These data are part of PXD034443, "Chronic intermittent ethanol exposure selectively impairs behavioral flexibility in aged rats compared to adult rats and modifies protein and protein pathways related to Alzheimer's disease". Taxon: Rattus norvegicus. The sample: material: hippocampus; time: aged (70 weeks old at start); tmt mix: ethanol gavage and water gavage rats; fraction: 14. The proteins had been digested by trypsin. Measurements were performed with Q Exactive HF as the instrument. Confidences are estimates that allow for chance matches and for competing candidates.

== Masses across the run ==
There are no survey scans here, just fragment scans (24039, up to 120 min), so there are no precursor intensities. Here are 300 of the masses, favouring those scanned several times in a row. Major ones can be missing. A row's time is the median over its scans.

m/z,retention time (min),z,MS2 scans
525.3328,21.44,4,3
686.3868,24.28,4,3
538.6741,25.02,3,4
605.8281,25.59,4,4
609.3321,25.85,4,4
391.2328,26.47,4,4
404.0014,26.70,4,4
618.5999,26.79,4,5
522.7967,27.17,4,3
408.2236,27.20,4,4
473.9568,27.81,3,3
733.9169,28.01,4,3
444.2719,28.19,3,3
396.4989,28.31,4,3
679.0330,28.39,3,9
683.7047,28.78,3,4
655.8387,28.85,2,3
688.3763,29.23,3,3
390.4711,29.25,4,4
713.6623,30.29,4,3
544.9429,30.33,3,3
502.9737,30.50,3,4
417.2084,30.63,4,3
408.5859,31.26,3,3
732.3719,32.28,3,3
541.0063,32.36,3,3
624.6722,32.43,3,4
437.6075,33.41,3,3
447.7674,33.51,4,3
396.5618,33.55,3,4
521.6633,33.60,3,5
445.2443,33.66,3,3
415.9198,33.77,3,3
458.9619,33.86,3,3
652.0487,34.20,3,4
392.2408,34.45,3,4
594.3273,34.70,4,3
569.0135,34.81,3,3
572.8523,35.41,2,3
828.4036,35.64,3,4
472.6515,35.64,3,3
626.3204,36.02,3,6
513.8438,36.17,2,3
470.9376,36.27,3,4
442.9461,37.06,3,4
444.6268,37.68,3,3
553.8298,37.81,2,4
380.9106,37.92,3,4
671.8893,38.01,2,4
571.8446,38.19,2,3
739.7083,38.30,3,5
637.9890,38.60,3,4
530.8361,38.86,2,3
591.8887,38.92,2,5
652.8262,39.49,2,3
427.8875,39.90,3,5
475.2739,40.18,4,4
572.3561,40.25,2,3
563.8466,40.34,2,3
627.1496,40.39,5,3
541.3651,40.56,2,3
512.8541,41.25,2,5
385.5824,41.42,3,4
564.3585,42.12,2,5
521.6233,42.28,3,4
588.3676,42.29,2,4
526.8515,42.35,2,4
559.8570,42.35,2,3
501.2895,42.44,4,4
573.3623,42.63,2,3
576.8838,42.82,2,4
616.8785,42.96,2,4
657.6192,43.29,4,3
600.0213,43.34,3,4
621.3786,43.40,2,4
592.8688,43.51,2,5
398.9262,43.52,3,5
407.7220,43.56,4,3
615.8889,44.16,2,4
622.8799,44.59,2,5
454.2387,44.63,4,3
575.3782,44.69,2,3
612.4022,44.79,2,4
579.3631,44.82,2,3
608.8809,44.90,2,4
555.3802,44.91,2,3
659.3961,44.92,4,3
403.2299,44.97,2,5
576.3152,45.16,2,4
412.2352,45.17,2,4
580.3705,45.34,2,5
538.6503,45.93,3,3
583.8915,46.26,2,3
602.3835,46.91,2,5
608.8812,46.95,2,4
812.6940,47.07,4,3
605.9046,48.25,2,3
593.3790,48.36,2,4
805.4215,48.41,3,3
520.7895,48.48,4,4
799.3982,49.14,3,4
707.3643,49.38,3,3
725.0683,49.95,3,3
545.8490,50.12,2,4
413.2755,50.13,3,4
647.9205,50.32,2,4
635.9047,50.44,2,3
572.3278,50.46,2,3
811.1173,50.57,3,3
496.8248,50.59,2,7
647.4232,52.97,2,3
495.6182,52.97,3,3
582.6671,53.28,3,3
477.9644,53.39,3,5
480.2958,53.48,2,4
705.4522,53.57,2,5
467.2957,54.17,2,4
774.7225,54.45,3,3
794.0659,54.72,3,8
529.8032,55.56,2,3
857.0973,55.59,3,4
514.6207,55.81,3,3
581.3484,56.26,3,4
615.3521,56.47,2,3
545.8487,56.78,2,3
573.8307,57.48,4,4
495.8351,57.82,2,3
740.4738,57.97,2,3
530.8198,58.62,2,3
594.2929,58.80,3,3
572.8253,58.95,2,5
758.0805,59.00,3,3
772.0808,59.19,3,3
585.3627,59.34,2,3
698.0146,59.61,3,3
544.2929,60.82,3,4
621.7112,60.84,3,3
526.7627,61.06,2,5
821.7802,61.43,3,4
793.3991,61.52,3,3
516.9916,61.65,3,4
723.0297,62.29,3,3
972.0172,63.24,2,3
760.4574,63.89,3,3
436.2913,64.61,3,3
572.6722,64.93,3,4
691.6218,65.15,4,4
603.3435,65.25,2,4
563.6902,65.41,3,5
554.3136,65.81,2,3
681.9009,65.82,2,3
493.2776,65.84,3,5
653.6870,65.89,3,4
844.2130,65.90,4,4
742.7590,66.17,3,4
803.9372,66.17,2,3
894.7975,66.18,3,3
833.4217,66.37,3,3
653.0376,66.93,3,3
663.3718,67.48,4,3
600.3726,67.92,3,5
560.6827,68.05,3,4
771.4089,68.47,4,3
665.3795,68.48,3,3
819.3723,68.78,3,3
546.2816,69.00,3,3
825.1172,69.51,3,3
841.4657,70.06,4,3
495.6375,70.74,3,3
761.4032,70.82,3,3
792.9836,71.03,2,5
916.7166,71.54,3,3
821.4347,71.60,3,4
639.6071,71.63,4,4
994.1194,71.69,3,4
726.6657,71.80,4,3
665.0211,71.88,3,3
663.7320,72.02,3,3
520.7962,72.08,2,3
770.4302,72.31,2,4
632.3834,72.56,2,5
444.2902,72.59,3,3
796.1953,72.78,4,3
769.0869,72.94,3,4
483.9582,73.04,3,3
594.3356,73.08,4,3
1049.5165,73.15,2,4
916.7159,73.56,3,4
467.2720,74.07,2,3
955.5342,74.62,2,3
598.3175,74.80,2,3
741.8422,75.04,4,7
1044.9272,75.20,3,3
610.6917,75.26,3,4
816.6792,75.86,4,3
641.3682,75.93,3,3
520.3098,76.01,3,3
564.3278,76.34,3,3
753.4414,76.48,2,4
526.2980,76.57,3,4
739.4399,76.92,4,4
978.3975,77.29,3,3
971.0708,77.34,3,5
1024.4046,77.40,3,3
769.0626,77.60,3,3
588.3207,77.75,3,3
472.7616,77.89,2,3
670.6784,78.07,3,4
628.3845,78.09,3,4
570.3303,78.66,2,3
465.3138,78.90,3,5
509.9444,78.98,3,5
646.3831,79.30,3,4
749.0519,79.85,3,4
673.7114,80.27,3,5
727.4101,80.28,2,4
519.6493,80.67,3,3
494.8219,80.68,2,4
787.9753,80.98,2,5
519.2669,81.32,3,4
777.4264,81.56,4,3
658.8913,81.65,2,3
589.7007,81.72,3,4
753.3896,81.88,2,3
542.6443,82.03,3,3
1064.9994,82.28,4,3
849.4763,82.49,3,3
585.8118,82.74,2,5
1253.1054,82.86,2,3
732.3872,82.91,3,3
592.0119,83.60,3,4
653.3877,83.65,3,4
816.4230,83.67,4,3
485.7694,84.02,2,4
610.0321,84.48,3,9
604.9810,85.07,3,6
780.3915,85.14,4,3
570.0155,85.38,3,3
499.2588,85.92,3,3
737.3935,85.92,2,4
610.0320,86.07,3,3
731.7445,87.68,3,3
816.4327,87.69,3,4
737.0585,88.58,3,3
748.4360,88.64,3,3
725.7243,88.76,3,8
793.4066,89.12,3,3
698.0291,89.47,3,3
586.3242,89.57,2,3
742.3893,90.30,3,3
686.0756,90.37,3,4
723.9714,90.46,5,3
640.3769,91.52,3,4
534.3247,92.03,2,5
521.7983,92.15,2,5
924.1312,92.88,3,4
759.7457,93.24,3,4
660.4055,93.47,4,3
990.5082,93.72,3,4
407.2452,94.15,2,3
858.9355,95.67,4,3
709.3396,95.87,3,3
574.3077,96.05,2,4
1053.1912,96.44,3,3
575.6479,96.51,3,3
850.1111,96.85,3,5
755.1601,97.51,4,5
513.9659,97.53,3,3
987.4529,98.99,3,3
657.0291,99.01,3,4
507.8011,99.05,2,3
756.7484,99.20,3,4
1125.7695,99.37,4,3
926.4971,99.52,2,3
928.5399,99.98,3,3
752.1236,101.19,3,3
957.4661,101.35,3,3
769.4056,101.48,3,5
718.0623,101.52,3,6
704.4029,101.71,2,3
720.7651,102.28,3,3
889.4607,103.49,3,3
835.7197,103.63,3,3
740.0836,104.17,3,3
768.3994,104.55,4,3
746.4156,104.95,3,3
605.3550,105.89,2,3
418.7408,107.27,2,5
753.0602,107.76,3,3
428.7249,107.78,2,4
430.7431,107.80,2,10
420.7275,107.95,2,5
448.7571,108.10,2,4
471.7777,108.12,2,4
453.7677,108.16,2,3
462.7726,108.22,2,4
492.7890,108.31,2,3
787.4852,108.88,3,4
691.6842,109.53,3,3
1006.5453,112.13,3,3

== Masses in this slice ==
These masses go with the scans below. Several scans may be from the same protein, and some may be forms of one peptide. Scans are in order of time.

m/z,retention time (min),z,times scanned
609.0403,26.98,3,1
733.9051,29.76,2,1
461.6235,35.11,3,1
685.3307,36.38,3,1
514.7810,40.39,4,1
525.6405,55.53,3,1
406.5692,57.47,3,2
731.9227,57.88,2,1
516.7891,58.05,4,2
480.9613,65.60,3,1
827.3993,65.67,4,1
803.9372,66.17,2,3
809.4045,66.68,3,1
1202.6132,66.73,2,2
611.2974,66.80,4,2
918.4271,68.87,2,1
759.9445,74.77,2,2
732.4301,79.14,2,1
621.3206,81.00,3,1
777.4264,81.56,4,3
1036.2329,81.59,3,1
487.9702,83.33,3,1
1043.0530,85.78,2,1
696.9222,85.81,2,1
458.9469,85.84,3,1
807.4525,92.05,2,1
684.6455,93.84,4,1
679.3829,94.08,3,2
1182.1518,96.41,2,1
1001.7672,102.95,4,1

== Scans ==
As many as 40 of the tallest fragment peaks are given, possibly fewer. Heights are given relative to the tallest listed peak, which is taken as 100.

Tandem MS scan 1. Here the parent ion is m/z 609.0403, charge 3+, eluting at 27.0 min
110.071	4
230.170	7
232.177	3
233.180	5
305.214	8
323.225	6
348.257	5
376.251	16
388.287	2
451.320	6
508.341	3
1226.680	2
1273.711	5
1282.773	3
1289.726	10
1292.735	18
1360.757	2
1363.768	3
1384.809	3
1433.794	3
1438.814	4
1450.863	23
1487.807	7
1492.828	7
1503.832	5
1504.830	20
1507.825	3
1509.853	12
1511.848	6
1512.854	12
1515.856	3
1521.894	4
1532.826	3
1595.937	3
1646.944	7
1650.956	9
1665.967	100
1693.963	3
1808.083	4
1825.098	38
Candidate: [TMTpro]-K[TMTpro]LNHTDGK[TMTpro] 90%
Source protein: Calmodulin-regulated spectrin-associated protein 2 (Camsap2, D4AEC2)
Fragment ions: 305.214 tag ion; 451.320 y1; 110.071 immonium H; 508.341 y2

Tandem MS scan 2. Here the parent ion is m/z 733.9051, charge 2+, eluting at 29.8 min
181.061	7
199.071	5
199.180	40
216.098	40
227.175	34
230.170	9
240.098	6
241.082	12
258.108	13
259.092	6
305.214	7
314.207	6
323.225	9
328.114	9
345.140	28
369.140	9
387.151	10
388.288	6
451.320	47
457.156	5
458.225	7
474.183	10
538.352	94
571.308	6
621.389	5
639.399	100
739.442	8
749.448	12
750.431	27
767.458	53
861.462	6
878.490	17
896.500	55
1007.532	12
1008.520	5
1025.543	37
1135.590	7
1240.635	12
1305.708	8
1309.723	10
Candidate: LLSQEEQTSK[TMTpro] 99%
Source protein: Ras/Rap GTPase-activating protein SynGAP (Syngap1, Q9QUH6)
Fragment ions: 639.399 y3; 538.352 y2; 896.500 y5; 767.458 y4; 451.320 y1; 199.180 a2; 216.098 int SQ; 1025.543 y6; 227.175 b2; 345.140 int SQE; 750.431 y4-NH3; 878.490 y5-H2O; 258.108 int QE; 241.082 int EE-H2O; 1240.635 y8; 1007.532 y6-H2O; 749.448 y4-H2O; 474.183 int SQEE; 387.151 int QEE; 369.140 int QEE-H2O; 1135.590 y7-H2O; 305.214 tag ion; 458.225 int LSQE; 240.098 int QE-H2O; 571.308 b5; 314.207 b3; 259.092 int EE; 1008.520 y6-NH3; 621.389 y3-H2O

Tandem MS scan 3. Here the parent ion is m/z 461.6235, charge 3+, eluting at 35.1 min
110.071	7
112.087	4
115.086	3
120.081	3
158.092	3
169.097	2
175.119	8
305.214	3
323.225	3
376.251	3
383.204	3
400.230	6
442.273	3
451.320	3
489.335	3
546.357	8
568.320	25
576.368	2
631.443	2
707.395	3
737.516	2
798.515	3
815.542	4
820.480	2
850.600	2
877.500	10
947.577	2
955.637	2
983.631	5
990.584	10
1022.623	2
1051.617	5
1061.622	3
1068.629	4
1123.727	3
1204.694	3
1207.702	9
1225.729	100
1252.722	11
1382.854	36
Candidate: [TMTpro]-ALGLRPAPAGR 99%
Source protein: Ras/Rap GTPase-activating protein SynGAP (Syngap1, Q9QUH6)
Fragment ions: 1382.854 parent; 568.320 y6; 990.584 y10-NH3; 877.500 y9-NH3; 175.119 y1; 546.357 b3; 400.230 y4; 983.631 b7; 815.542 b5; 112.087 immonium R-NH3; 376.251 b1; 305.214 tag ion; 707.395 y7-NH3; 798.515 b5-NH3; 158.092 y1-NH3; 383.204 y4-NH3; 489.335 b2; 955.637 a7; 576.368 b9²⁺; 820.480 y8-NH3

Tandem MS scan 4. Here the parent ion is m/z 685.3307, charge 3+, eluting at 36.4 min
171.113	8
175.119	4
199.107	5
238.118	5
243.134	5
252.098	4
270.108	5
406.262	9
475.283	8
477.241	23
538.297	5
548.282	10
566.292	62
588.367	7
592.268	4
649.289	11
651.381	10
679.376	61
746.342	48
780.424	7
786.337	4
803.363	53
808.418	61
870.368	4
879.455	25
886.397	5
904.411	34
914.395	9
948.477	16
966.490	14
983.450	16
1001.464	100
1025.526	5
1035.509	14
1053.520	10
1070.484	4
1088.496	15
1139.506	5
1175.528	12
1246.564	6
Candidate: [TMTpro]-TC[Carbamidomethyl]LEASSPTGPGDQSSR 99%
Source protein: APC membrane recruitment protein 2 (Amer2, A0A0G2JWK6)
Fragment ions: 1001.464 y10; 566.292 b2; 679.376 b3; 808.418 b4; 803.363 y8; 746.342 y7; 904.411 y9; 879.455 b5; 477.241 y4; 948.477 b6-H2O; 983.450 y10-H2O; 1088.496 y11; 966.490 b6; 1035.509 b7-H2O; 1175.528 y12; 649.289 y6; 651.381 a3; 548.282 b2-H2O; 1053.520 b7; 406.262 b1; 171.113 int PT-CO; 780.424 a4; 1246.564 y13; 538.297 a2; 886.397 y9-H2O; 1025.526 a7; 243.134 int LE; 199.107 int PT; 270.108 int PGD; 175.119 y1; 786.337 y8-NH3; 1070.484 y11-H2O; 592.268 y5

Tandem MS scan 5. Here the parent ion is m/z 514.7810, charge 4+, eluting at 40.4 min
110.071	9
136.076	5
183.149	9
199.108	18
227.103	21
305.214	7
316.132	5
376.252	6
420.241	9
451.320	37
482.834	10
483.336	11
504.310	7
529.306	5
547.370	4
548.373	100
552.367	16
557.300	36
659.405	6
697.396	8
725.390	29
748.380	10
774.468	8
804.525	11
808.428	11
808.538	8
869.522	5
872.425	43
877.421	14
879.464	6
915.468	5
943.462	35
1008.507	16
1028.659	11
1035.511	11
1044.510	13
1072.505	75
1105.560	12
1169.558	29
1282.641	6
Candidate: [TMTpro]-DHPAM[Oxidation]AEPLPEPK[TMTpro] 99%
Source protein: Ras/Rap GTPase-activating protein SynGAP (Syngap1, Q9QUH6)
Fragment ions: 548.373 y2; 1072.505 b7; 872.425 b5; 451.320 y1; 557.300 b2; 943.462 b6; 725.390 b4; 1169.558 b8; 227.103 int EP; 199.108 int EP-CO; 1008.507 b7-CH4SO; 1044.510 a7; 1105.560 b8-CH4SO; 808.428 b5-CH4SO; 110.071 immonium H; 420.241 b1; 774.468 y4; 697.396 a4; 305.214 tag ion; 659.405 y3-H2O; 1282.641 b9; 879.464 b6-CH4SO; 529.306 a2; 915.468 a6; 316.132 int PAM[Oxidation]

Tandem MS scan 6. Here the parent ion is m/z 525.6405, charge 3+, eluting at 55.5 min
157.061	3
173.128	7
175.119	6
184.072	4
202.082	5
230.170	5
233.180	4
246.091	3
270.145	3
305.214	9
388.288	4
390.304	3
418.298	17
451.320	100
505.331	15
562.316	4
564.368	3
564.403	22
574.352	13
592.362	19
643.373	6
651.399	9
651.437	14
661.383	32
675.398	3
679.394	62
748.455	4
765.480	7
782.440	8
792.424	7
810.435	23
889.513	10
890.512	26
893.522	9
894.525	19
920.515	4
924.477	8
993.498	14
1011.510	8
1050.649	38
Candidate: [TMTpro]-LSSSMNSIK[TMTpro] 99%
Source protein: ELKS/Rab6-interacting/CAST family member 1 (Erc1, Q811U3)
Fragment ions: 451.320 y1; 679.394 b4; 661.383 b4-H2O; 810.435 b5; 564.403 y2; 592.362 b3; 418.298 b1; 505.331 b2; 651.437 y3; 993.498 b7-H2O; 574.352 b3-H2O; 651.399 a4; 305.214 tag ion; 924.477 b6; 782.440 a5; 1011.510 b7; 792.424 b5-H2O; 765.480 y4; 202.082 int NS; 748.455 y4-NH3; 184.072 int NS-H2O; 390.304 a1; 246.091 int MN; 564.368 a3

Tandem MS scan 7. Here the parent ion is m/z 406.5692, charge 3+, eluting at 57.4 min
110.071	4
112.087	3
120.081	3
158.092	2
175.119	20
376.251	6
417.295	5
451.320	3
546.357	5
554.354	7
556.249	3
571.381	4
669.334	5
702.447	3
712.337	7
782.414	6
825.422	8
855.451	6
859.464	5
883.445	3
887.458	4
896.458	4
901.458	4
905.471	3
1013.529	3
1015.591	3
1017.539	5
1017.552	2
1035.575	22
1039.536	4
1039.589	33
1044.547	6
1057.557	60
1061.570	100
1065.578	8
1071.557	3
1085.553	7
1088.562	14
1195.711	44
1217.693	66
Candidate: no peptide assigned

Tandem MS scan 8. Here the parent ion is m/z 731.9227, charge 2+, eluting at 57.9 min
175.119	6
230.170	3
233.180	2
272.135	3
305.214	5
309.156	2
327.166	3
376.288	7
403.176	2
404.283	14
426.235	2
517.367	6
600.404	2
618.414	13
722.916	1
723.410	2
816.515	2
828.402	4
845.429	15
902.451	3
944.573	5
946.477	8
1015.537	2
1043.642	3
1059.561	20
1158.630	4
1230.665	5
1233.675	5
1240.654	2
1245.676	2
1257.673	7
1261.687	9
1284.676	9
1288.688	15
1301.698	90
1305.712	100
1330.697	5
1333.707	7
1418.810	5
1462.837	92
Candidate: [TMTpro]-VLTPTQVMNR 99%
Source protein: Phosphatidylethanolamine-binding protein 1 (Pebp1, P31044)
Fragment ions: 1462.837 parent; 1059.561 y9; 845.429 y7; 404.283 b1; 618.414 b3; 946.477 y8; 376.288 a1; 175.119 y1; 517.367 b2; 305.214 tag ion; 944.573 b6; 828.402 y7-NH3; 327.166 int PTQ; 272.135 y2-NH3; 1043.642 b7; 426.235 int PTQV; 816.515 b5; 723.410 parent-NH3²⁺; 309.156 int PTQ-H2O; 600.404 b3-H2O; 403.176 y3-NH3; 722.916 parent-H2O²⁺

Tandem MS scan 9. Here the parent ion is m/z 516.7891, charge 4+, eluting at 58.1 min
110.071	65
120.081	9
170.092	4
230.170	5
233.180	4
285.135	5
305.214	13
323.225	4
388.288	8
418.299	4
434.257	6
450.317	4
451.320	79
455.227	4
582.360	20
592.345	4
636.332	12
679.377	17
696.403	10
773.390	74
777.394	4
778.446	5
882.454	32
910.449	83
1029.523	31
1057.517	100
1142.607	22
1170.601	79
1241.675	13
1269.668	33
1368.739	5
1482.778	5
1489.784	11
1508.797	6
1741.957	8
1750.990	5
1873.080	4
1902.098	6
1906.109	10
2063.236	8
Candidate: [TMTpro]-EW[Oxidation]HHFLVVNMK[TMTpro] 75%
Source protein: Phosphatidylethanolamine-binding protein 1 (Pebp1, P31044), if the peptide is right
Fragment ions: 1057.517 b5; 910.449 b4; 1170.601 b6; 451.320 y1; 773.390 b3; 110.071 immonium H; 1269.668 b7; 882.454 a4; 1029.523 a5; 1142.607 a6; 582.360 y2; 679.377 y3-NH3; 305.214 tag ion; 1241.675 a7; 636.332 b2; 696.403 y3; 120.081 immonium F; 434.257 b1; 1368.739 b8; 778.446 y4-NH3; 285.135 int HF; 1482.778 b9

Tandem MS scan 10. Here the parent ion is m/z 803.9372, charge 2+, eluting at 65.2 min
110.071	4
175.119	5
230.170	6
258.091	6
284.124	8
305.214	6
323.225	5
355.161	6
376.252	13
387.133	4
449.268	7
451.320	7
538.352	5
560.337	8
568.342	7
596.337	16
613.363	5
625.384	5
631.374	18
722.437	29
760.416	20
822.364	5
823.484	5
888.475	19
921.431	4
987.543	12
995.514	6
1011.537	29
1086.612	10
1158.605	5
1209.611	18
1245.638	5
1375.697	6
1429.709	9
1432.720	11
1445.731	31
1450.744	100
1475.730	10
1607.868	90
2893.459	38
Candidate: [TMTpro]-GSFPPWVQQTR 90%
Source protein: Ras/Rap GTPase-activating protein SynGAP (Syngap1, Q9QUH6)
Fragment ions: 1011.537 y8; 596.337 b3; 449.268 b2; 568.342 a3; 305.214 tag ion; 175.119 y1; 1158.605 y9; 1245.638 y10

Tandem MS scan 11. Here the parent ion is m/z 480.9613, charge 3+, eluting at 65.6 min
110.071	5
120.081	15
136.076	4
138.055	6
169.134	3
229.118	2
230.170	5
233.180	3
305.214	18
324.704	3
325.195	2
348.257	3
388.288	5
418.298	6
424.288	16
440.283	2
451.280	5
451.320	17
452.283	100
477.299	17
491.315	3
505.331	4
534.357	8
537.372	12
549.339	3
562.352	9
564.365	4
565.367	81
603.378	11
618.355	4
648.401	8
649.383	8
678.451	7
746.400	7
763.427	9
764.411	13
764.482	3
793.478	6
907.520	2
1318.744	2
Candidate: [TMTpro]-FIIDNT[Dehydrated]K[TMTpro] 90%
Source protein: Phospholipase A-2-activating protein (Plaa, P54319)
Fragment ions: 452.283 b1; 565.367 b2; 305.214 tag ion; 451.320 y1; 424.288 a1; 120.081 immonium F; 537.372 a2; 763.427 y4; 648.401 y3; 534.357 y2; 678.451 b3; 746.400 y4-NH3; 793.478 b4; 324.704 y3²⁺; 229.118 int ID; 907.520 b5

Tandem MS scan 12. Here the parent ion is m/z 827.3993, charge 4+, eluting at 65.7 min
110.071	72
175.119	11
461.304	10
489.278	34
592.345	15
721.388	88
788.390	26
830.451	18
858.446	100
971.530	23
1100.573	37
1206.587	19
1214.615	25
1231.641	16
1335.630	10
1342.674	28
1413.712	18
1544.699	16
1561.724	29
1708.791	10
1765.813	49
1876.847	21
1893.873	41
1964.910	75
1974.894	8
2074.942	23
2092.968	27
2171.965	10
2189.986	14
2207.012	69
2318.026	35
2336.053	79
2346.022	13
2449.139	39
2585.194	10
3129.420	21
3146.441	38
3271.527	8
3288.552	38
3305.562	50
Candidate: [TMTpro]-GVMEHLENQAQGFPEEFRDSPDVTNR 99%
Source protein: Spectrin beta chain (Sptb, A0A8I6AWM3)
Fragment ions: 858.446 b5; 721.388 b4; 2336.053 y20; 1964.910 y17; 110.071 immonium H; 2207.012 y19; 1765.813 y15; 1893.873 y16; 2449.139 y21; 1100.573 b7; 2318.026 y20-H2O; 489.278 y4; 1561.724 y13; 1342.674 b9; 2092.968 y18; 788.390 y7; 1214.615 b8; 971.530 b6; 2074.942 y18-H2O; 1876.847 y16-NH3; 1206.587 y10; 1413.712 b10; 830.451 a5; 1544.699 y13-NH3; 592.345 b3; 2189.986 y19-NH3; 175.119 y1; 461.304 b2; 1335.630 y11; 1708.791 y14

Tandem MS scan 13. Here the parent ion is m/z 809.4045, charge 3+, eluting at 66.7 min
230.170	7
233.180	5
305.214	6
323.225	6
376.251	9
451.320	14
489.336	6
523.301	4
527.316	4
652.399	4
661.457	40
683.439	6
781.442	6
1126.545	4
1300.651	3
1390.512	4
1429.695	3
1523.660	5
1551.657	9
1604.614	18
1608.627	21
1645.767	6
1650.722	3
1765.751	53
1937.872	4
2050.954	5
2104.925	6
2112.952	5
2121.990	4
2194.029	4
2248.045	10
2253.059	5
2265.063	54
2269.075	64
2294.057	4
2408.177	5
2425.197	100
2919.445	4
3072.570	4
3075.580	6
Candidate: [TMTpro]-ALYESEENC[Carbamidomethyl]EVDPIK[TMTpro] and a sodium ion in place of a proton (+21.982 Da), position not fixed by the fragments 90%
Source protein: Ras/Rap GTPase-activating protein SynGAP (Syngap1, Q9QUH6)
Fragment ions: 1765.751 b12; 661.457 y3; 451.320 y1; 1551.657 b10; 376.251 b1; 489.336 b2; 305.214 tag ion; 781.442 b4; 1645.767 y11; 1523.660 a10; 2050.954 y14; 1937.872 y13; 652.399 b3; 1300.651 y8; 1429.695 y9; 1650.722 b11

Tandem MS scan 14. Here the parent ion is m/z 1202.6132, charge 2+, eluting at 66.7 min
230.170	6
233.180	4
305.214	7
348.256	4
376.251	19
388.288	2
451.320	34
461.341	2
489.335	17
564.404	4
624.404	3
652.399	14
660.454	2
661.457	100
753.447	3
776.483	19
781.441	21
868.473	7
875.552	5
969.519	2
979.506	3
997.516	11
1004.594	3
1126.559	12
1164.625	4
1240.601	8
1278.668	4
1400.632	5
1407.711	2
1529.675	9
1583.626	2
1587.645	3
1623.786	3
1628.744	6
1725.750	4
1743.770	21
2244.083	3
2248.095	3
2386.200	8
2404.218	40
Against scan 13, the neutral mass is about 21.98 Da lighter. Shared peaks include scan 13's b1, b2, b3, b4, y1 and y3. Shifted by that mass: scan 13's b10 to 1529.675, b11 to 1628.744, b12 to 1743.770, y8 to 1278.668, y9 to 1407.711.
Candidate: [TMTpro]-ALYESEENC[Carbamidomethyl]EVDPIK[TMTpro] 99%
Source protein: Ras/Rap GTPase-activating protein SynGAP (Syngap1, Q9QUH6)
Fragment ions: 661.457 y3; 2404.218 parent; 451.320 y1; 1743.770 b12; 781.441 b4; 376.251 b1; 776.483 y4; 489.335 b2; 652.399 b3; 1126.559 b7; 997.516 b6; 1529.675 b10; 1240.601 b8; 868.473 b5; 305.214 tag ion; 1628.744 b11; 875.552 y5; 1400.632 b9; 1725.750 b12-H2O; 348.256 a1; 1164.625 y7; 1278.668 y8; 564.404 y2; 624.404 a3; 1623.786 y11; 753.447 a4; 1004.594 y6; 979.506 b6-H2O; 1407.711 y9; 969.519 a6; 461.341 a2

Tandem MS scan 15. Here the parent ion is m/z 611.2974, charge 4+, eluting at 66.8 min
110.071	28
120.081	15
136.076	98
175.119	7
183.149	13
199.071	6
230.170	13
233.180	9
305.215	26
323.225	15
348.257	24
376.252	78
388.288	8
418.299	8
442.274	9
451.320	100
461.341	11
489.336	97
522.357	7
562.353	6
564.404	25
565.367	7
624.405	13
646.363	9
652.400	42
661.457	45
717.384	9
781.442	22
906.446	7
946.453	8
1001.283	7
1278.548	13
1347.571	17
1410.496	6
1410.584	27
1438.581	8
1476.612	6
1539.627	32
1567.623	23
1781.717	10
Relative to scan 14, the neutral mass is about 37.95 Da heavier. The peaks in common include that scan's b1, b2, b3, b4, y1, y2 and y3. Moved by the same mass: that scan's b8 to 1278.548, b9 to 1438.581, b10 to 1567.623, b12 to 1781.717.
Candidate: [TMTpro]-ALYESEENC[Carbamidomethyl]EVDPIK[TMTpro], carrying a calcium ion in place of two protons (+37.947 Da) at an undetermined site 90%
Source protein: Ras/Rap GTPase-activating protein SynGAP (Syngap1, Q9QUH6)
Fragment ions: 451.320 y1; 136.076 immonium Y; 489.336 b2; 376.252 b1; 661.457 y3; 652.400 b3; 1539.627 a10; 1410.584 a9; 305.215 tag ion; 564.404 y2; 348.257 a1; 1567.623 b10; 781.442 b4; 1278.548 b8; 624.405 a3; 461.341 a2; 1781.717 b12; 1438.581 b9

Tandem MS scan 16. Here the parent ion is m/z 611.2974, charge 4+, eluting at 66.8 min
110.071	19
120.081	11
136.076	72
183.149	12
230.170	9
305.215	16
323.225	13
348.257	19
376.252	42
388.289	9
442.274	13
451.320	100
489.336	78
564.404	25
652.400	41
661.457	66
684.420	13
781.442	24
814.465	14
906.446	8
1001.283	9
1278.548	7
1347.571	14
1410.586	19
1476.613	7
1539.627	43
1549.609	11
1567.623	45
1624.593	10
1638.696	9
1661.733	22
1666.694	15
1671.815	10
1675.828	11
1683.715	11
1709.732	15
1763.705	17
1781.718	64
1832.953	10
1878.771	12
The same precursor as scan 15 and at about the same time. A modification may sit on another residue here, which would move the fragments between the two sites. Recurring here: scan 15's b3, b4, b8, b10, b12, y1, y2 and y3.
Candidate: [TMTpro]-ALYESEENC[Carbamidomethyl]EVDPIK[TMTpro] with a calcium ion in place of two protons (+37.947 Da); the site is not settled 90%
Source protein: Ras/Rap GTPase-activating protein SynGAP (Syngap1, Q9QUH6)
Fragment ions: 451.320 y1; 489.336 b2; 136.076 immonium Y; 661.457 y3; 1781.718 b12; 1567.623 b10; 1539.627 a10; 376.252 b1; 652.400 b3; 564.404 y2; 781.442 b4; 1661.733 y11; 348.257 a1; 1763.705 b12-H2O; 305.215 tag ion; 1666.694 b11; 1878.771 b13; 1549.609 b10-H2O; 1638.696 a11; 1278.548 b8

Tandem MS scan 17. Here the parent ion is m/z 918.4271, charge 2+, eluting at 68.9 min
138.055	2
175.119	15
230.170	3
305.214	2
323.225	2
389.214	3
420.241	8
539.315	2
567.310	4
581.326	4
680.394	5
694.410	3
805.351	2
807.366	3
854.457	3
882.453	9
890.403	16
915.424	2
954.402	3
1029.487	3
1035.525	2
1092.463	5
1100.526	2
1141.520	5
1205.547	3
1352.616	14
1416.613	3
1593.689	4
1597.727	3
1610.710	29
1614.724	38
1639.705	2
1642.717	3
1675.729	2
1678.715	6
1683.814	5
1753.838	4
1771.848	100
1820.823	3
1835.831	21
Candidate: [TMTpro]-DFLSDM[Oxidation]AMSEVDR 99%
Source protein: Ras/Rap GTPase-activating protein SynGAP (Syngap1, Q9QUH6)
Fragment ions: 890.403 y8-CH4SO; 175.119 y1; 1352.616 y12-CH4SO; 882.453 b5; 420.241 b1; 680.394 b3; 1092.463 y10-CH4SO; 567.310 b2; 1597.727 b12-CH4SO; 854.457 a5; 807.366 y7; 954.402 y8; 1205.547 y11-CH4SO; 389.214 y3; 1416.613 y12; 1029.487 b6; 1100.526 b7; 305.214 tag ion; 539.315 a2

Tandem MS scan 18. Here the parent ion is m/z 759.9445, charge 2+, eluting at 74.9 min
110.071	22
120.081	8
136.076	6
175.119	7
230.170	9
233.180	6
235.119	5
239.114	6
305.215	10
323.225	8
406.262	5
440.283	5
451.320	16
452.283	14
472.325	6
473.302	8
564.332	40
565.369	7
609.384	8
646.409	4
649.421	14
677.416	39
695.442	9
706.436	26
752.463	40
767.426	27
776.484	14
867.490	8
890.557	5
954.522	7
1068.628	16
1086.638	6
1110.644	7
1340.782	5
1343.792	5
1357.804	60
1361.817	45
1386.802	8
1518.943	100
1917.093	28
Candidate: [TMTpro]-FISN[Deamidated]GPFK[TMTpro] 99%
Source protein: Cadherin 11 (Cdh11, F1MAH6)
Fragment ions: 752.463 y4; 767.426 b4; 451.320 y1; 452.283 b1; 305.215 tag ion; 695.442 y3; 120.081 immonium F; 867.490 y5; 954.522 y6; 565.369 b2

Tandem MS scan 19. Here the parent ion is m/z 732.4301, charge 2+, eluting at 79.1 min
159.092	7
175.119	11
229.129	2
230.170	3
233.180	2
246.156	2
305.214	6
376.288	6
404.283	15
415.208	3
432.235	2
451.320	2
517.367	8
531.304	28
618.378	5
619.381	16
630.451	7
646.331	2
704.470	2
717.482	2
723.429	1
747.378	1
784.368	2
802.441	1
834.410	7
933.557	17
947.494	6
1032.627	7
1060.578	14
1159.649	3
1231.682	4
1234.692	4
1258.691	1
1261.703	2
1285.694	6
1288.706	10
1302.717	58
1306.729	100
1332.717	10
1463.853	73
Candidate: [TMTpro]-VLISTDVWAR 99%
Source protein: Eukaryotic initiation factor 4A-III (Eif4a3, Q3B8Q2)
Fragment ions: 1463.853 parent; 531.304 y4; 933.557 b6; 404.283 b1; 1060.578 y9; 175.119 y1; 517.367 b2; 630.451 b3; 159.092 immonium W; 834.410 y7; 1032.627 b7; 376.288 a1; 947.494 y8; 305.214 tag ion; 415.208 y3-NH3; 432.235 y3; 717.482 b4; 229.129 y2-NH3; 246.156 y2; 646.331 y5; 723.429 parent-H2O²⁺; 747.378 y6

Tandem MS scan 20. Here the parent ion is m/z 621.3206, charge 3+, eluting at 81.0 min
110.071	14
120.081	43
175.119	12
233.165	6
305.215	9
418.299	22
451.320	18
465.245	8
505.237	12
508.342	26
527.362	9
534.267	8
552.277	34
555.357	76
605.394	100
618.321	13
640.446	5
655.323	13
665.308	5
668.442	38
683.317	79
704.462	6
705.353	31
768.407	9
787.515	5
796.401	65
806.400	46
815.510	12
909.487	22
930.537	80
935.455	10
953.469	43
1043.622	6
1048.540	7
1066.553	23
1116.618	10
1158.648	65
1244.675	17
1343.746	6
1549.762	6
Candidate: [TMTpro]-C[Carbamidomethyl]SMILFTSLNSER 99%
Source protein: Ataxin-10 (Atxn10, Q9ER24)
Fragment ions: 683.317 b3; 796.401 b4; 806.400 y7; 120.081 immonium F; 953.469 y8; 552.277 b2; 705.353 y6; 1066.553 y9; 909.487 b5; 655.323 a3; 618.321 y5; 505.237 y4; 175.119 y1; 935.455 y8-H2O; 768.407 a4; 305.215 tag ion; 465.245 b1; 534.267 b2-H2O; 1048.540 y9-H2O; 665.308 b3-H2O

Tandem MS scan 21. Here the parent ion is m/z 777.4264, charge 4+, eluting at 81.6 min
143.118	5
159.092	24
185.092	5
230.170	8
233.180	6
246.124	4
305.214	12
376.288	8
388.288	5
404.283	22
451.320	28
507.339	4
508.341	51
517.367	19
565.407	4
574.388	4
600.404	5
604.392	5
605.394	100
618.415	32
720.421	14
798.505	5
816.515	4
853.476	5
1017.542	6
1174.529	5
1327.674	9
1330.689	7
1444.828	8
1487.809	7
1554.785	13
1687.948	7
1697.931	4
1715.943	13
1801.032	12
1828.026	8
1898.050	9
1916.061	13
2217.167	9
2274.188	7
Against scan 8, this peptide measures about 1643.85 Da heavier. Shared peaks include scan 8's b1, b2, b3 and b5.
Candidate: [TMTpro]-VLTPTQVMNRPSSISWDGLDPGK[TMTpro] 99%
Source protein: Phosphatidylethanolamine-binding protein 1 (Pebp1, P31044)
Fragment ions: 605.394 y3; 508.341 y2; 618.415 b3; 451.320 y1; 159.092 immonium W; 404.283 b1; 517.367 b2; 720.421 y4; 1715.943 b13; 1916.061 b15; 305.214 tag ion; 2217.167 b17; 1898.050 b15-H2O; 376.288 a1; 1444.828 b10; 2274.188 b18; 1687.948 a13; 600.404 b3-H2O; 798.505 b5-H2O; 185.092 int PS; 1697.931 b13-H2O; 816.515 b5

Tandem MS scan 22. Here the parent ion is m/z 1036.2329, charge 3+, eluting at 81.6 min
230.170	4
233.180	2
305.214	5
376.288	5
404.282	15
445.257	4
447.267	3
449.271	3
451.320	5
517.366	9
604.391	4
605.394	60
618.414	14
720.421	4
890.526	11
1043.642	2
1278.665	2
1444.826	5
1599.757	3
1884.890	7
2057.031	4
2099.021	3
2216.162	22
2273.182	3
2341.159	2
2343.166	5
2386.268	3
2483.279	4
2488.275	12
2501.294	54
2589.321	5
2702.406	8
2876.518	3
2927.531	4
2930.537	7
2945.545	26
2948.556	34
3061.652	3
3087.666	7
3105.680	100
The same neutral mass as scan 21, in a different charge state and at about the same time. Shared peaks include that scan's b1, b2, b3, b10, y1, y3 and y4.
Candidate: [TMTpro]-VLTPTQVMNRPSSISWDGLDPGK[TMTpro] 90%
Source protein: Phosphatidylethanolamine-binding protein 1 (Pebp1, P31044)
Fragment ions: 605.394 y3; 404.282 b1; 618.414 b3; 890.526 y6; 517.366 b2; 376.288 a1; 451.320 y1; 305.214 tag ion; 1444.826 b10; 720.421 y4; 2273.182 y18-H2O; 1278.665 y9; 1043.642 b7

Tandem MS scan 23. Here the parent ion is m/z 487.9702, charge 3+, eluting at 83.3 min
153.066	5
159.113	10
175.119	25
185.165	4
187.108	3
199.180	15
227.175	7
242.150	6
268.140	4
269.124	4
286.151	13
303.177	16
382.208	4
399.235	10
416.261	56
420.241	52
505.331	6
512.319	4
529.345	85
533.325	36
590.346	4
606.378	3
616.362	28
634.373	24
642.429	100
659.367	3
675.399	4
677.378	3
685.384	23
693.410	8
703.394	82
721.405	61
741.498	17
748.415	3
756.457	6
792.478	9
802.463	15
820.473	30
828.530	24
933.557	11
Candidate: [TMTpro]-DLTSVLILQR 99%
Source protein: Spectrin beta chain (Sptb, A0A8I6AWM3)
Fragment ions: 642.429 y5; 529.345 y4; 703.394 b4-H2O; 721.405 b4; 416.261 y3; 420.241 b1; 533.325 b2; 820.473 b5; 616.362 b3-H2O; 175.119 y1; 828.530 y7; 634.373 b3; 741.498 y6; 303.177 y2; 802.463 b5-H2O; 199.180 int LI-CO; 286.151 y2-NH3; 933.557 b6; 159.113 int SV-CO; 399.235 y3-NH3; 792.478 a5; 693.410 a4; 227.175 int LI; 505.331 a2; 242.150 int LQ; 512.319 y4-NH3; 187.108 int SV; 606.378 a3

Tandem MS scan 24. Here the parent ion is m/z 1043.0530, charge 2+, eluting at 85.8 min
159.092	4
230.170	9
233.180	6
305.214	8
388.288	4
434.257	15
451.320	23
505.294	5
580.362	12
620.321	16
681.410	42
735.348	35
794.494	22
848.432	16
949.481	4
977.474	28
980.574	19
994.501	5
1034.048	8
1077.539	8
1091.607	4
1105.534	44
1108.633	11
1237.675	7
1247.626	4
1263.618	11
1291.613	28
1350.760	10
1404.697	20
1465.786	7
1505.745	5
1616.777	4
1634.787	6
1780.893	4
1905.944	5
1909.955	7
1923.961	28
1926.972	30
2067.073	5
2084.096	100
Candidate: [TMTpro]-EADDLEQWITEK[TMTpro] 99%
Source protein: Spectrin beta chain (Sptb, A0A8I6AWM3)
Fragment ions: 1105.534 b7; 681.410 y3; 735.348 b4; 977.474 b6; 1291.613 b8; 451.320 y1; 794.494 y4; 1404.697 b9; 980.574 y5; 848.432 b5; 620.321 b3; 434.257 b1; 580.362 y2; 1263.618 a8; 1108.633 y6; 1350.760 y8; 1034.048 parent-H2O²⁺; 1077.539 a7; 305.214 tag ion; 1237.675 y7; 1465.786 y9; 1634.787 b11; 505.294 b2; 1505.745 b10; 159.092 immonium W; 1616.777 b11-H2O; 949.481 a6; 1091.607 y6-NH3

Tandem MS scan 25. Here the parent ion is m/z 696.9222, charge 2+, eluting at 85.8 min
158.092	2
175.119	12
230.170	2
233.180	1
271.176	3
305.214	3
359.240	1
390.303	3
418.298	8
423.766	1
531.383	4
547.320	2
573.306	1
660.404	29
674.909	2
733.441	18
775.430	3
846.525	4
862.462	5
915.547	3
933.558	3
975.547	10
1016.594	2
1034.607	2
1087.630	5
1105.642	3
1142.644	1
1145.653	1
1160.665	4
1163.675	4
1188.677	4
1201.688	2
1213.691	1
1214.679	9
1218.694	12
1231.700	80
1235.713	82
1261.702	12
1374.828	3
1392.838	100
Candidate: [TMTpro]-LLSDISTALR 99%
Source protein: Ras/Rap GTPase-activating protein SynGAP (Syngap1, Q9QUH6)
Fragment ions: 1392.838 parent; 660.404 y6; 733.441 b4; 175.119 y1; 975.547 y9; 418.298 b1; 862.462 y8; 1087.630 b8-H2O; 846.525 b5; 531.383 b2; 915.547 b6-H2O; 390.303 a1; 933.558 b6; 305.214 tag ion; 271.176 y2-NH3; 1105.642 b8; 775.430 y7; 547.320 y5; 1016.594 b7-H2O; 1034.607 b7; 158.092 y1-NH3; 359.240 y3

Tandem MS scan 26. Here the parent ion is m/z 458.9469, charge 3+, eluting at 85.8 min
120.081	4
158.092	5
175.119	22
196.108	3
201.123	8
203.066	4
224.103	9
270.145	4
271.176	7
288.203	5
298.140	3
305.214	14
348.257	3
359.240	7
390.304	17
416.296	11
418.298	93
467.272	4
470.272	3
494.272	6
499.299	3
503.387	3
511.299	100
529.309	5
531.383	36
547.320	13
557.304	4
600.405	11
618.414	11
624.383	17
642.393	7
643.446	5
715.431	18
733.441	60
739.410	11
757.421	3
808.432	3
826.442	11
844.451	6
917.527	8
Candidate: [TMTpro]-LLSDIST[Dehydrated]ALR 40%; or [TMTpro]-LLSDIS[Dehydrated]TALR 35%
The peaks do not settle the modification site.
Source protein: Ras/Rap GTPase-activating protein SynGAP (Syngap1, Q9QUH6), if the peptide is right
Fragment ions, taking the likeliest candidate: 511.299 y5-H2O; 418.298 b1; 733.441 b4; 531.383 b2; 175.119 y1; 715.431 b4-H2O; 390.304 a1; 624.383 y6-H2O; 305.214 tag ion; 826.442 y8-H2O; 600.405 b3-H2O; 618.414 b3; 739.410 y7-H2O; 201.123 int LS; 359.240 y3; 271.176 y2-NH3; 642.393 y6; 844.451 y8; 529.309 y5; 288.203 y2; 158.092 y1-NH3; 203.066 int SD; 757.421 y7; 503.387 a2

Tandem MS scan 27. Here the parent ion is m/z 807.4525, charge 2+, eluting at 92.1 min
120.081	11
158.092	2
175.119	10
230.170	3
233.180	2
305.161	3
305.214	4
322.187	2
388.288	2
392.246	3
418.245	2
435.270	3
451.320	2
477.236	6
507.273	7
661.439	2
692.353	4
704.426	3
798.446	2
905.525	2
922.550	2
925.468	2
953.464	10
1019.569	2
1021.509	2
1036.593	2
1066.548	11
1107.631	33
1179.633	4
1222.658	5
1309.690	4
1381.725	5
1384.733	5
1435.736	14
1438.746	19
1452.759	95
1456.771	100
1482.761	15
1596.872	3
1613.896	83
Candidate: [TMTpro]-SDANNFLILFR 99%
Source protein: Calmodulin-regulated spectrin-associated protein 2 (Camsap2, D4AEC2)
Fragment ions: 1613.896 parent; 1107.631 y9; 1066.548 b7; 120.081 immonium F; 175.119 y1; 953.464 b6; 507.273 b2; 1222.658 y10; 692.353 b4; 305.214 tag ion; 1179.633 b8; 435.270 y3; 305.161 y2-NH3; 392.246 b1; 922.550 y7; 661.439 y5; 322.187 y2; 1036.593 y8; 1019.569 y8-NH3; 905.525 y7-NH3; 418.245 y3-NH3; 798.446 parent-H2O²⁺; 925.468 a6; 158.092 y1-NH3

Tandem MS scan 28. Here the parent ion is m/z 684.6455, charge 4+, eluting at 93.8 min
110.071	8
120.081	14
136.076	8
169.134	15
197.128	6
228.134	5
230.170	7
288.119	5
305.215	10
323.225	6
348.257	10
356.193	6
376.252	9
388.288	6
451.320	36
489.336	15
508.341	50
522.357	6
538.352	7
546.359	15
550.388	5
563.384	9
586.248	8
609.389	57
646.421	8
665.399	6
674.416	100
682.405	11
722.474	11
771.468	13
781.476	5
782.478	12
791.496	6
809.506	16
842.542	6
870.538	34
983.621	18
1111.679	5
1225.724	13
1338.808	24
Candidate: [TMTpro]-ALGQPVLQNLAMTGEVSLTGK[TMTpro] 99%
Source protein: Lon protease homolog, mitochondrial (Lonp1, Q924S5)
Fragment ions: 674.416 b4; 609.389 y3; 508.341 y2; 451.320 y1; 870.538 b6; 1338.808 b10; 983.621 b7; 809.506 y5; 169.134 int PV-CO; 546.359 b3; 489.336 b2; 771.468 b5; 1225.724 b9; 722.474 y4; 305.215 tag ion; 348.257 a1; 376.252 b1; 646.421 a4; 842.542 a6; 197.128 int PV; 791.496 y5-H2O; 665.399 int PVLQNL; 356.193 int LQN; 1111.679 b8; 228.134 int NL; 288.119 int TGE

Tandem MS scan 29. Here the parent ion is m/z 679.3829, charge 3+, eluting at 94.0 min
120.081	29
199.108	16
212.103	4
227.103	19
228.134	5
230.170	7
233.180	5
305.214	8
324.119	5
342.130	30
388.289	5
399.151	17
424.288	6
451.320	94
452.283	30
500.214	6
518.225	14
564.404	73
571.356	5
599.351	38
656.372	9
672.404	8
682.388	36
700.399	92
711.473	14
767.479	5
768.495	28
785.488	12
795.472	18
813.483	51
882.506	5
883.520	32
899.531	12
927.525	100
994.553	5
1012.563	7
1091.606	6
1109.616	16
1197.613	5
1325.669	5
Candidate: [TMTpro]-FFTINPEDGFIK[TMTpro] 99%
Source protein: Cadherin 11 (Cdh11, F1MAH6)
Fragment ions: 927.525 b5; 451.320 y1; 700.399 b3; 564.404 y2; 813.483 b4; 599.351 b2; 682.388 b3-H2O; 883.520 y5; 342.130 int PED; 452.283 b1; 120.081 immonium F; 768.495 y4; 227.103 int PE; 795.472 b4-H2O; 399.151 int PEDG; 1109.616 y7; 199.108 int PE-CO; 711.473 y3; 899.531 a5; 785.488 a4; 305.214 tag ion; 672.404 a3; 1012.563 y6; 1091.606 y7-H2O; 424.288 a1; 571.356 a2; 1325.669 b9; 994.553 y6-H2O; 228.134 int IN; 324.119 int PED-H2O; 212.103 int NP

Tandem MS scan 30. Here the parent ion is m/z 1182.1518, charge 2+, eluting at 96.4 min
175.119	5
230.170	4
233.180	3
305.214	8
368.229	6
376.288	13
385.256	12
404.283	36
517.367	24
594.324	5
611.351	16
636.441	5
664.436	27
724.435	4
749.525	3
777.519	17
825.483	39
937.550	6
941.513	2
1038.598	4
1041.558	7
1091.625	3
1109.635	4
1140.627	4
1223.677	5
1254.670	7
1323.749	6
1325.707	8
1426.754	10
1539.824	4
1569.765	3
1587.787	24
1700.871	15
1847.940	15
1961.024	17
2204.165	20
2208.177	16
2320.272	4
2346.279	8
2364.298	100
Candidate: [TMTpro]-VLFIC[Carbamidomethyl]TANVTDTIPEPLR 99%
Source protein: Lon protease homolog, mitochondrial (Lonp1, Q924S5)
Fragment ions: 825.483 y7; 404.283 b1; 664.436 b3; 517.367 b2; 777.519 b4; 1961.024 b15-H2O; 611.351 y5; 376.288 a1; 385.256 y3; 1426.754 y13; 1325.707 y12; 305.214 tag ion; 1041.558 y9; 1254.670 y11; 937.550 b5; 368.229 y3-NH3; 175.119 y1; 636.441 a3; 1223.677 b8; 594.324 y5-NH3; 724.435 y6; 1109.635 b7; 1140.627 y10; 1038.598 b6; 749.525 a4; 1091.625 b7-H2O; 1569.765 y14-NH3

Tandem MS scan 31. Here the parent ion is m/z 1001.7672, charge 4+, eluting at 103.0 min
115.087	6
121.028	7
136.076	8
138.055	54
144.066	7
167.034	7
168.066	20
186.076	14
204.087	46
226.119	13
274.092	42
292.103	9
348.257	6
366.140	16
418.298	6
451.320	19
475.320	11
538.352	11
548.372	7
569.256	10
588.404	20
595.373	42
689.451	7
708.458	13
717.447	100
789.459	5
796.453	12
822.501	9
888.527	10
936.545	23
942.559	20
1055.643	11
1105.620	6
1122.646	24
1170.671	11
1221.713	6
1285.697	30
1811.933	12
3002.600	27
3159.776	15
Candidate: [TMTpro]-GLLEPQIDDPDSNLEEVIDEADAVSVNNLGSK[TMTpro] 98%
Source protein: Endonuclease domain containing 1 (Endod1, D3ZIP8)
Fragment ions: 717.447 b4; 595.373 y3; 1285.697 b9; 1122.646 y8; 936.545 y6; 588.404 b3; 942.559 b6; 451.320 y1; 226.119 int PQ; 708.458 y4; 1811.933 b14; 1055.643 b7; 1170.671 b8; 475.320 b2; 538.352 y2; 569.256 int PQIDD; 822.501 y5; 689.451 a4; 1221.713 y9; 1105.620 y8-NH3

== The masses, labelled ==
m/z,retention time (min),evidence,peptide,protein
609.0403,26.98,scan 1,[TMTpro]-K[TMTpro]LNHTDGK[TMTpro],Camsap2
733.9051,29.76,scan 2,LLSQEEQTSK[TMTpro],Syngap1
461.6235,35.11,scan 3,[TMTpro]-ALGLRPAPAGR,Syngap1
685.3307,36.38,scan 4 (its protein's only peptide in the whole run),[TMTpro]-TC[Carbamidomethyl]LEASSPTGPGDQSSR,Amer2 (rests on one peptide)
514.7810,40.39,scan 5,[TMTpro]-DHPAM[Oxidation]AEPLPEPK[TMTpro],Syngap1
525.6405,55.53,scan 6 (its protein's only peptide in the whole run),[TMTpro]-LSSSMNSIK[TMTpro],Erc1 (rests on one peptide)
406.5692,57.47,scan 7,unassigned,-
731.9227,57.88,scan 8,[TMTpro]-VLTPTQVMNR,Pebp1
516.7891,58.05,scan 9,[TMTpro]-EW[Oxidation]HHFLVVNMK[TMTpro] (uncertain),"Pebp1, if the peptide is right"
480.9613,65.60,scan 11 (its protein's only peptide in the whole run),[TMTpro]-FIIDNT[Dehydrated]K[TMTpro],Plaa (rests on one peptide)
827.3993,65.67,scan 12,[TMTpro]-GVMEHLENQAQGFPEEFRDSPDVTNR,Sptb
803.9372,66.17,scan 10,[TMTpro]-GSFPPWVQQTR,Syngap1
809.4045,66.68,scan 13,"[TMTpro]-ALYESEENC[Carbamidomethyl]EVDPIK[TMTpro] plus a sodium ion in place of a proton (+21.982 Da), site not determined",Syngap1
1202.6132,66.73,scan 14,[TMTpro]-ALYESEENC[Carbamidomethyl]EVDPIK[TMTpro],Syngap1
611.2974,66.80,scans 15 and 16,"[TMTpro]-ALYESEENC[Carbamidomethyl]EVDPIK[TMTpro] plus a calcium ion in place of two protons (+37.947 Da), site not determined",Syngap1
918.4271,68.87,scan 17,[TMTpro]-DFLSDM[Oxidation]AMSEVDR,Syngap1
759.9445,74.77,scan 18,[TMTpro]-FISN[Deamidated]GPFK[TMTpro],Cdh11
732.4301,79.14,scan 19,[TMTpro]-VLISTDVWAR,Eif4a3
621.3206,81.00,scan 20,[TMTpro]-C[Carbamidomethyl]SMILFTSLNSER,Atxn10
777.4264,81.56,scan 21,[TMTpro]-VLTPTQVMNRPSSISWDGLDPGK[TMTpro],Pebp1
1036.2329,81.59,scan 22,[TMTpro]-VLTPTQVMNRPSSISWDGLDPGK[TMTpro],Pebp1
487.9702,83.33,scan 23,[TMTpro]-DLTSVLILQR,Sptb
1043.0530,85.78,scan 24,[TMTpro]-EADDLEQWITEK[TMTpro],Sptb
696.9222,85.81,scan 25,[TMTpro]-LLSDISTALR,Syngap1
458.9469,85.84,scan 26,[TMTpro]-LLSDIST[Dehydrated]ALR (only a guess),"Syngap1, if the peptide is right"
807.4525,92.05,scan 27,[TMTpro]-SDANNFLILFR,Camsap2
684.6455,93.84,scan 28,[TMTpro]-ALGQPVLQNLAMTGEVSLTGK[TMTpro],Lonp1
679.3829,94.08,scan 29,[TMTpro]-FFTINPEDGFIK[TMTpro],Cdh11
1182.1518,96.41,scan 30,[TMTpro]-VLFIC[Carbamidomethyl]TANVTDTIPEPLR,Lonp1
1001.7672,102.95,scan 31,[TMTpro]-GLLEPQIDDPDSNLEEVIDEADAVSVNNLGSK[TMTpro],Endod1

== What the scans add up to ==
- Scans 1 and 27: 2 peptides of Calmodulin-regulated spectrin-associated protein 2 (Camsap2, D4AEC2). These scans cover residues 690-697 and 1374-1384 of its 1470 residues.
- Scans 2, 3, 5, 10, 13, 14, 15, 16, 17 and 25: 7 peptides of Ras/Rap GTPase-activating protein SynGAP (Syngap1, Q9QUH6). These scans cover residues 463-475, 516-530, 717-726, 880-890, 1223-1232, 1276-1288 and 1297-1307 of its 1308 residues. Scan 26 may belong here too.
- Scans 8, 21 and 22: 2 peptides of Phosphatidylethanolamine-binding protein 1 (Pebp1, P31044). These scans cover residues 40-62 of its 187 residues. Scan 9 may belong here too.
- Scans 12, 23 and 24: 3 peptides of Spectrin beta chain (Sptb, A0A8I6AWM3). These scans cover residues 668-677, 797-822 and 1698-1709 of its 2329 residues.
- Scans 18 and 29: 2 peptides of Cadherin 11 (Cdh11, F1MAH6). These scans cover residues 358-365 and 430-441 of its 796 residues.
- Scans 28 and 30: 2 peptides of Lon protease homolog, mitochondrial (Lonp1, Q924S5). These scans cover residues 623-640 and 858-878 of its 950 residues.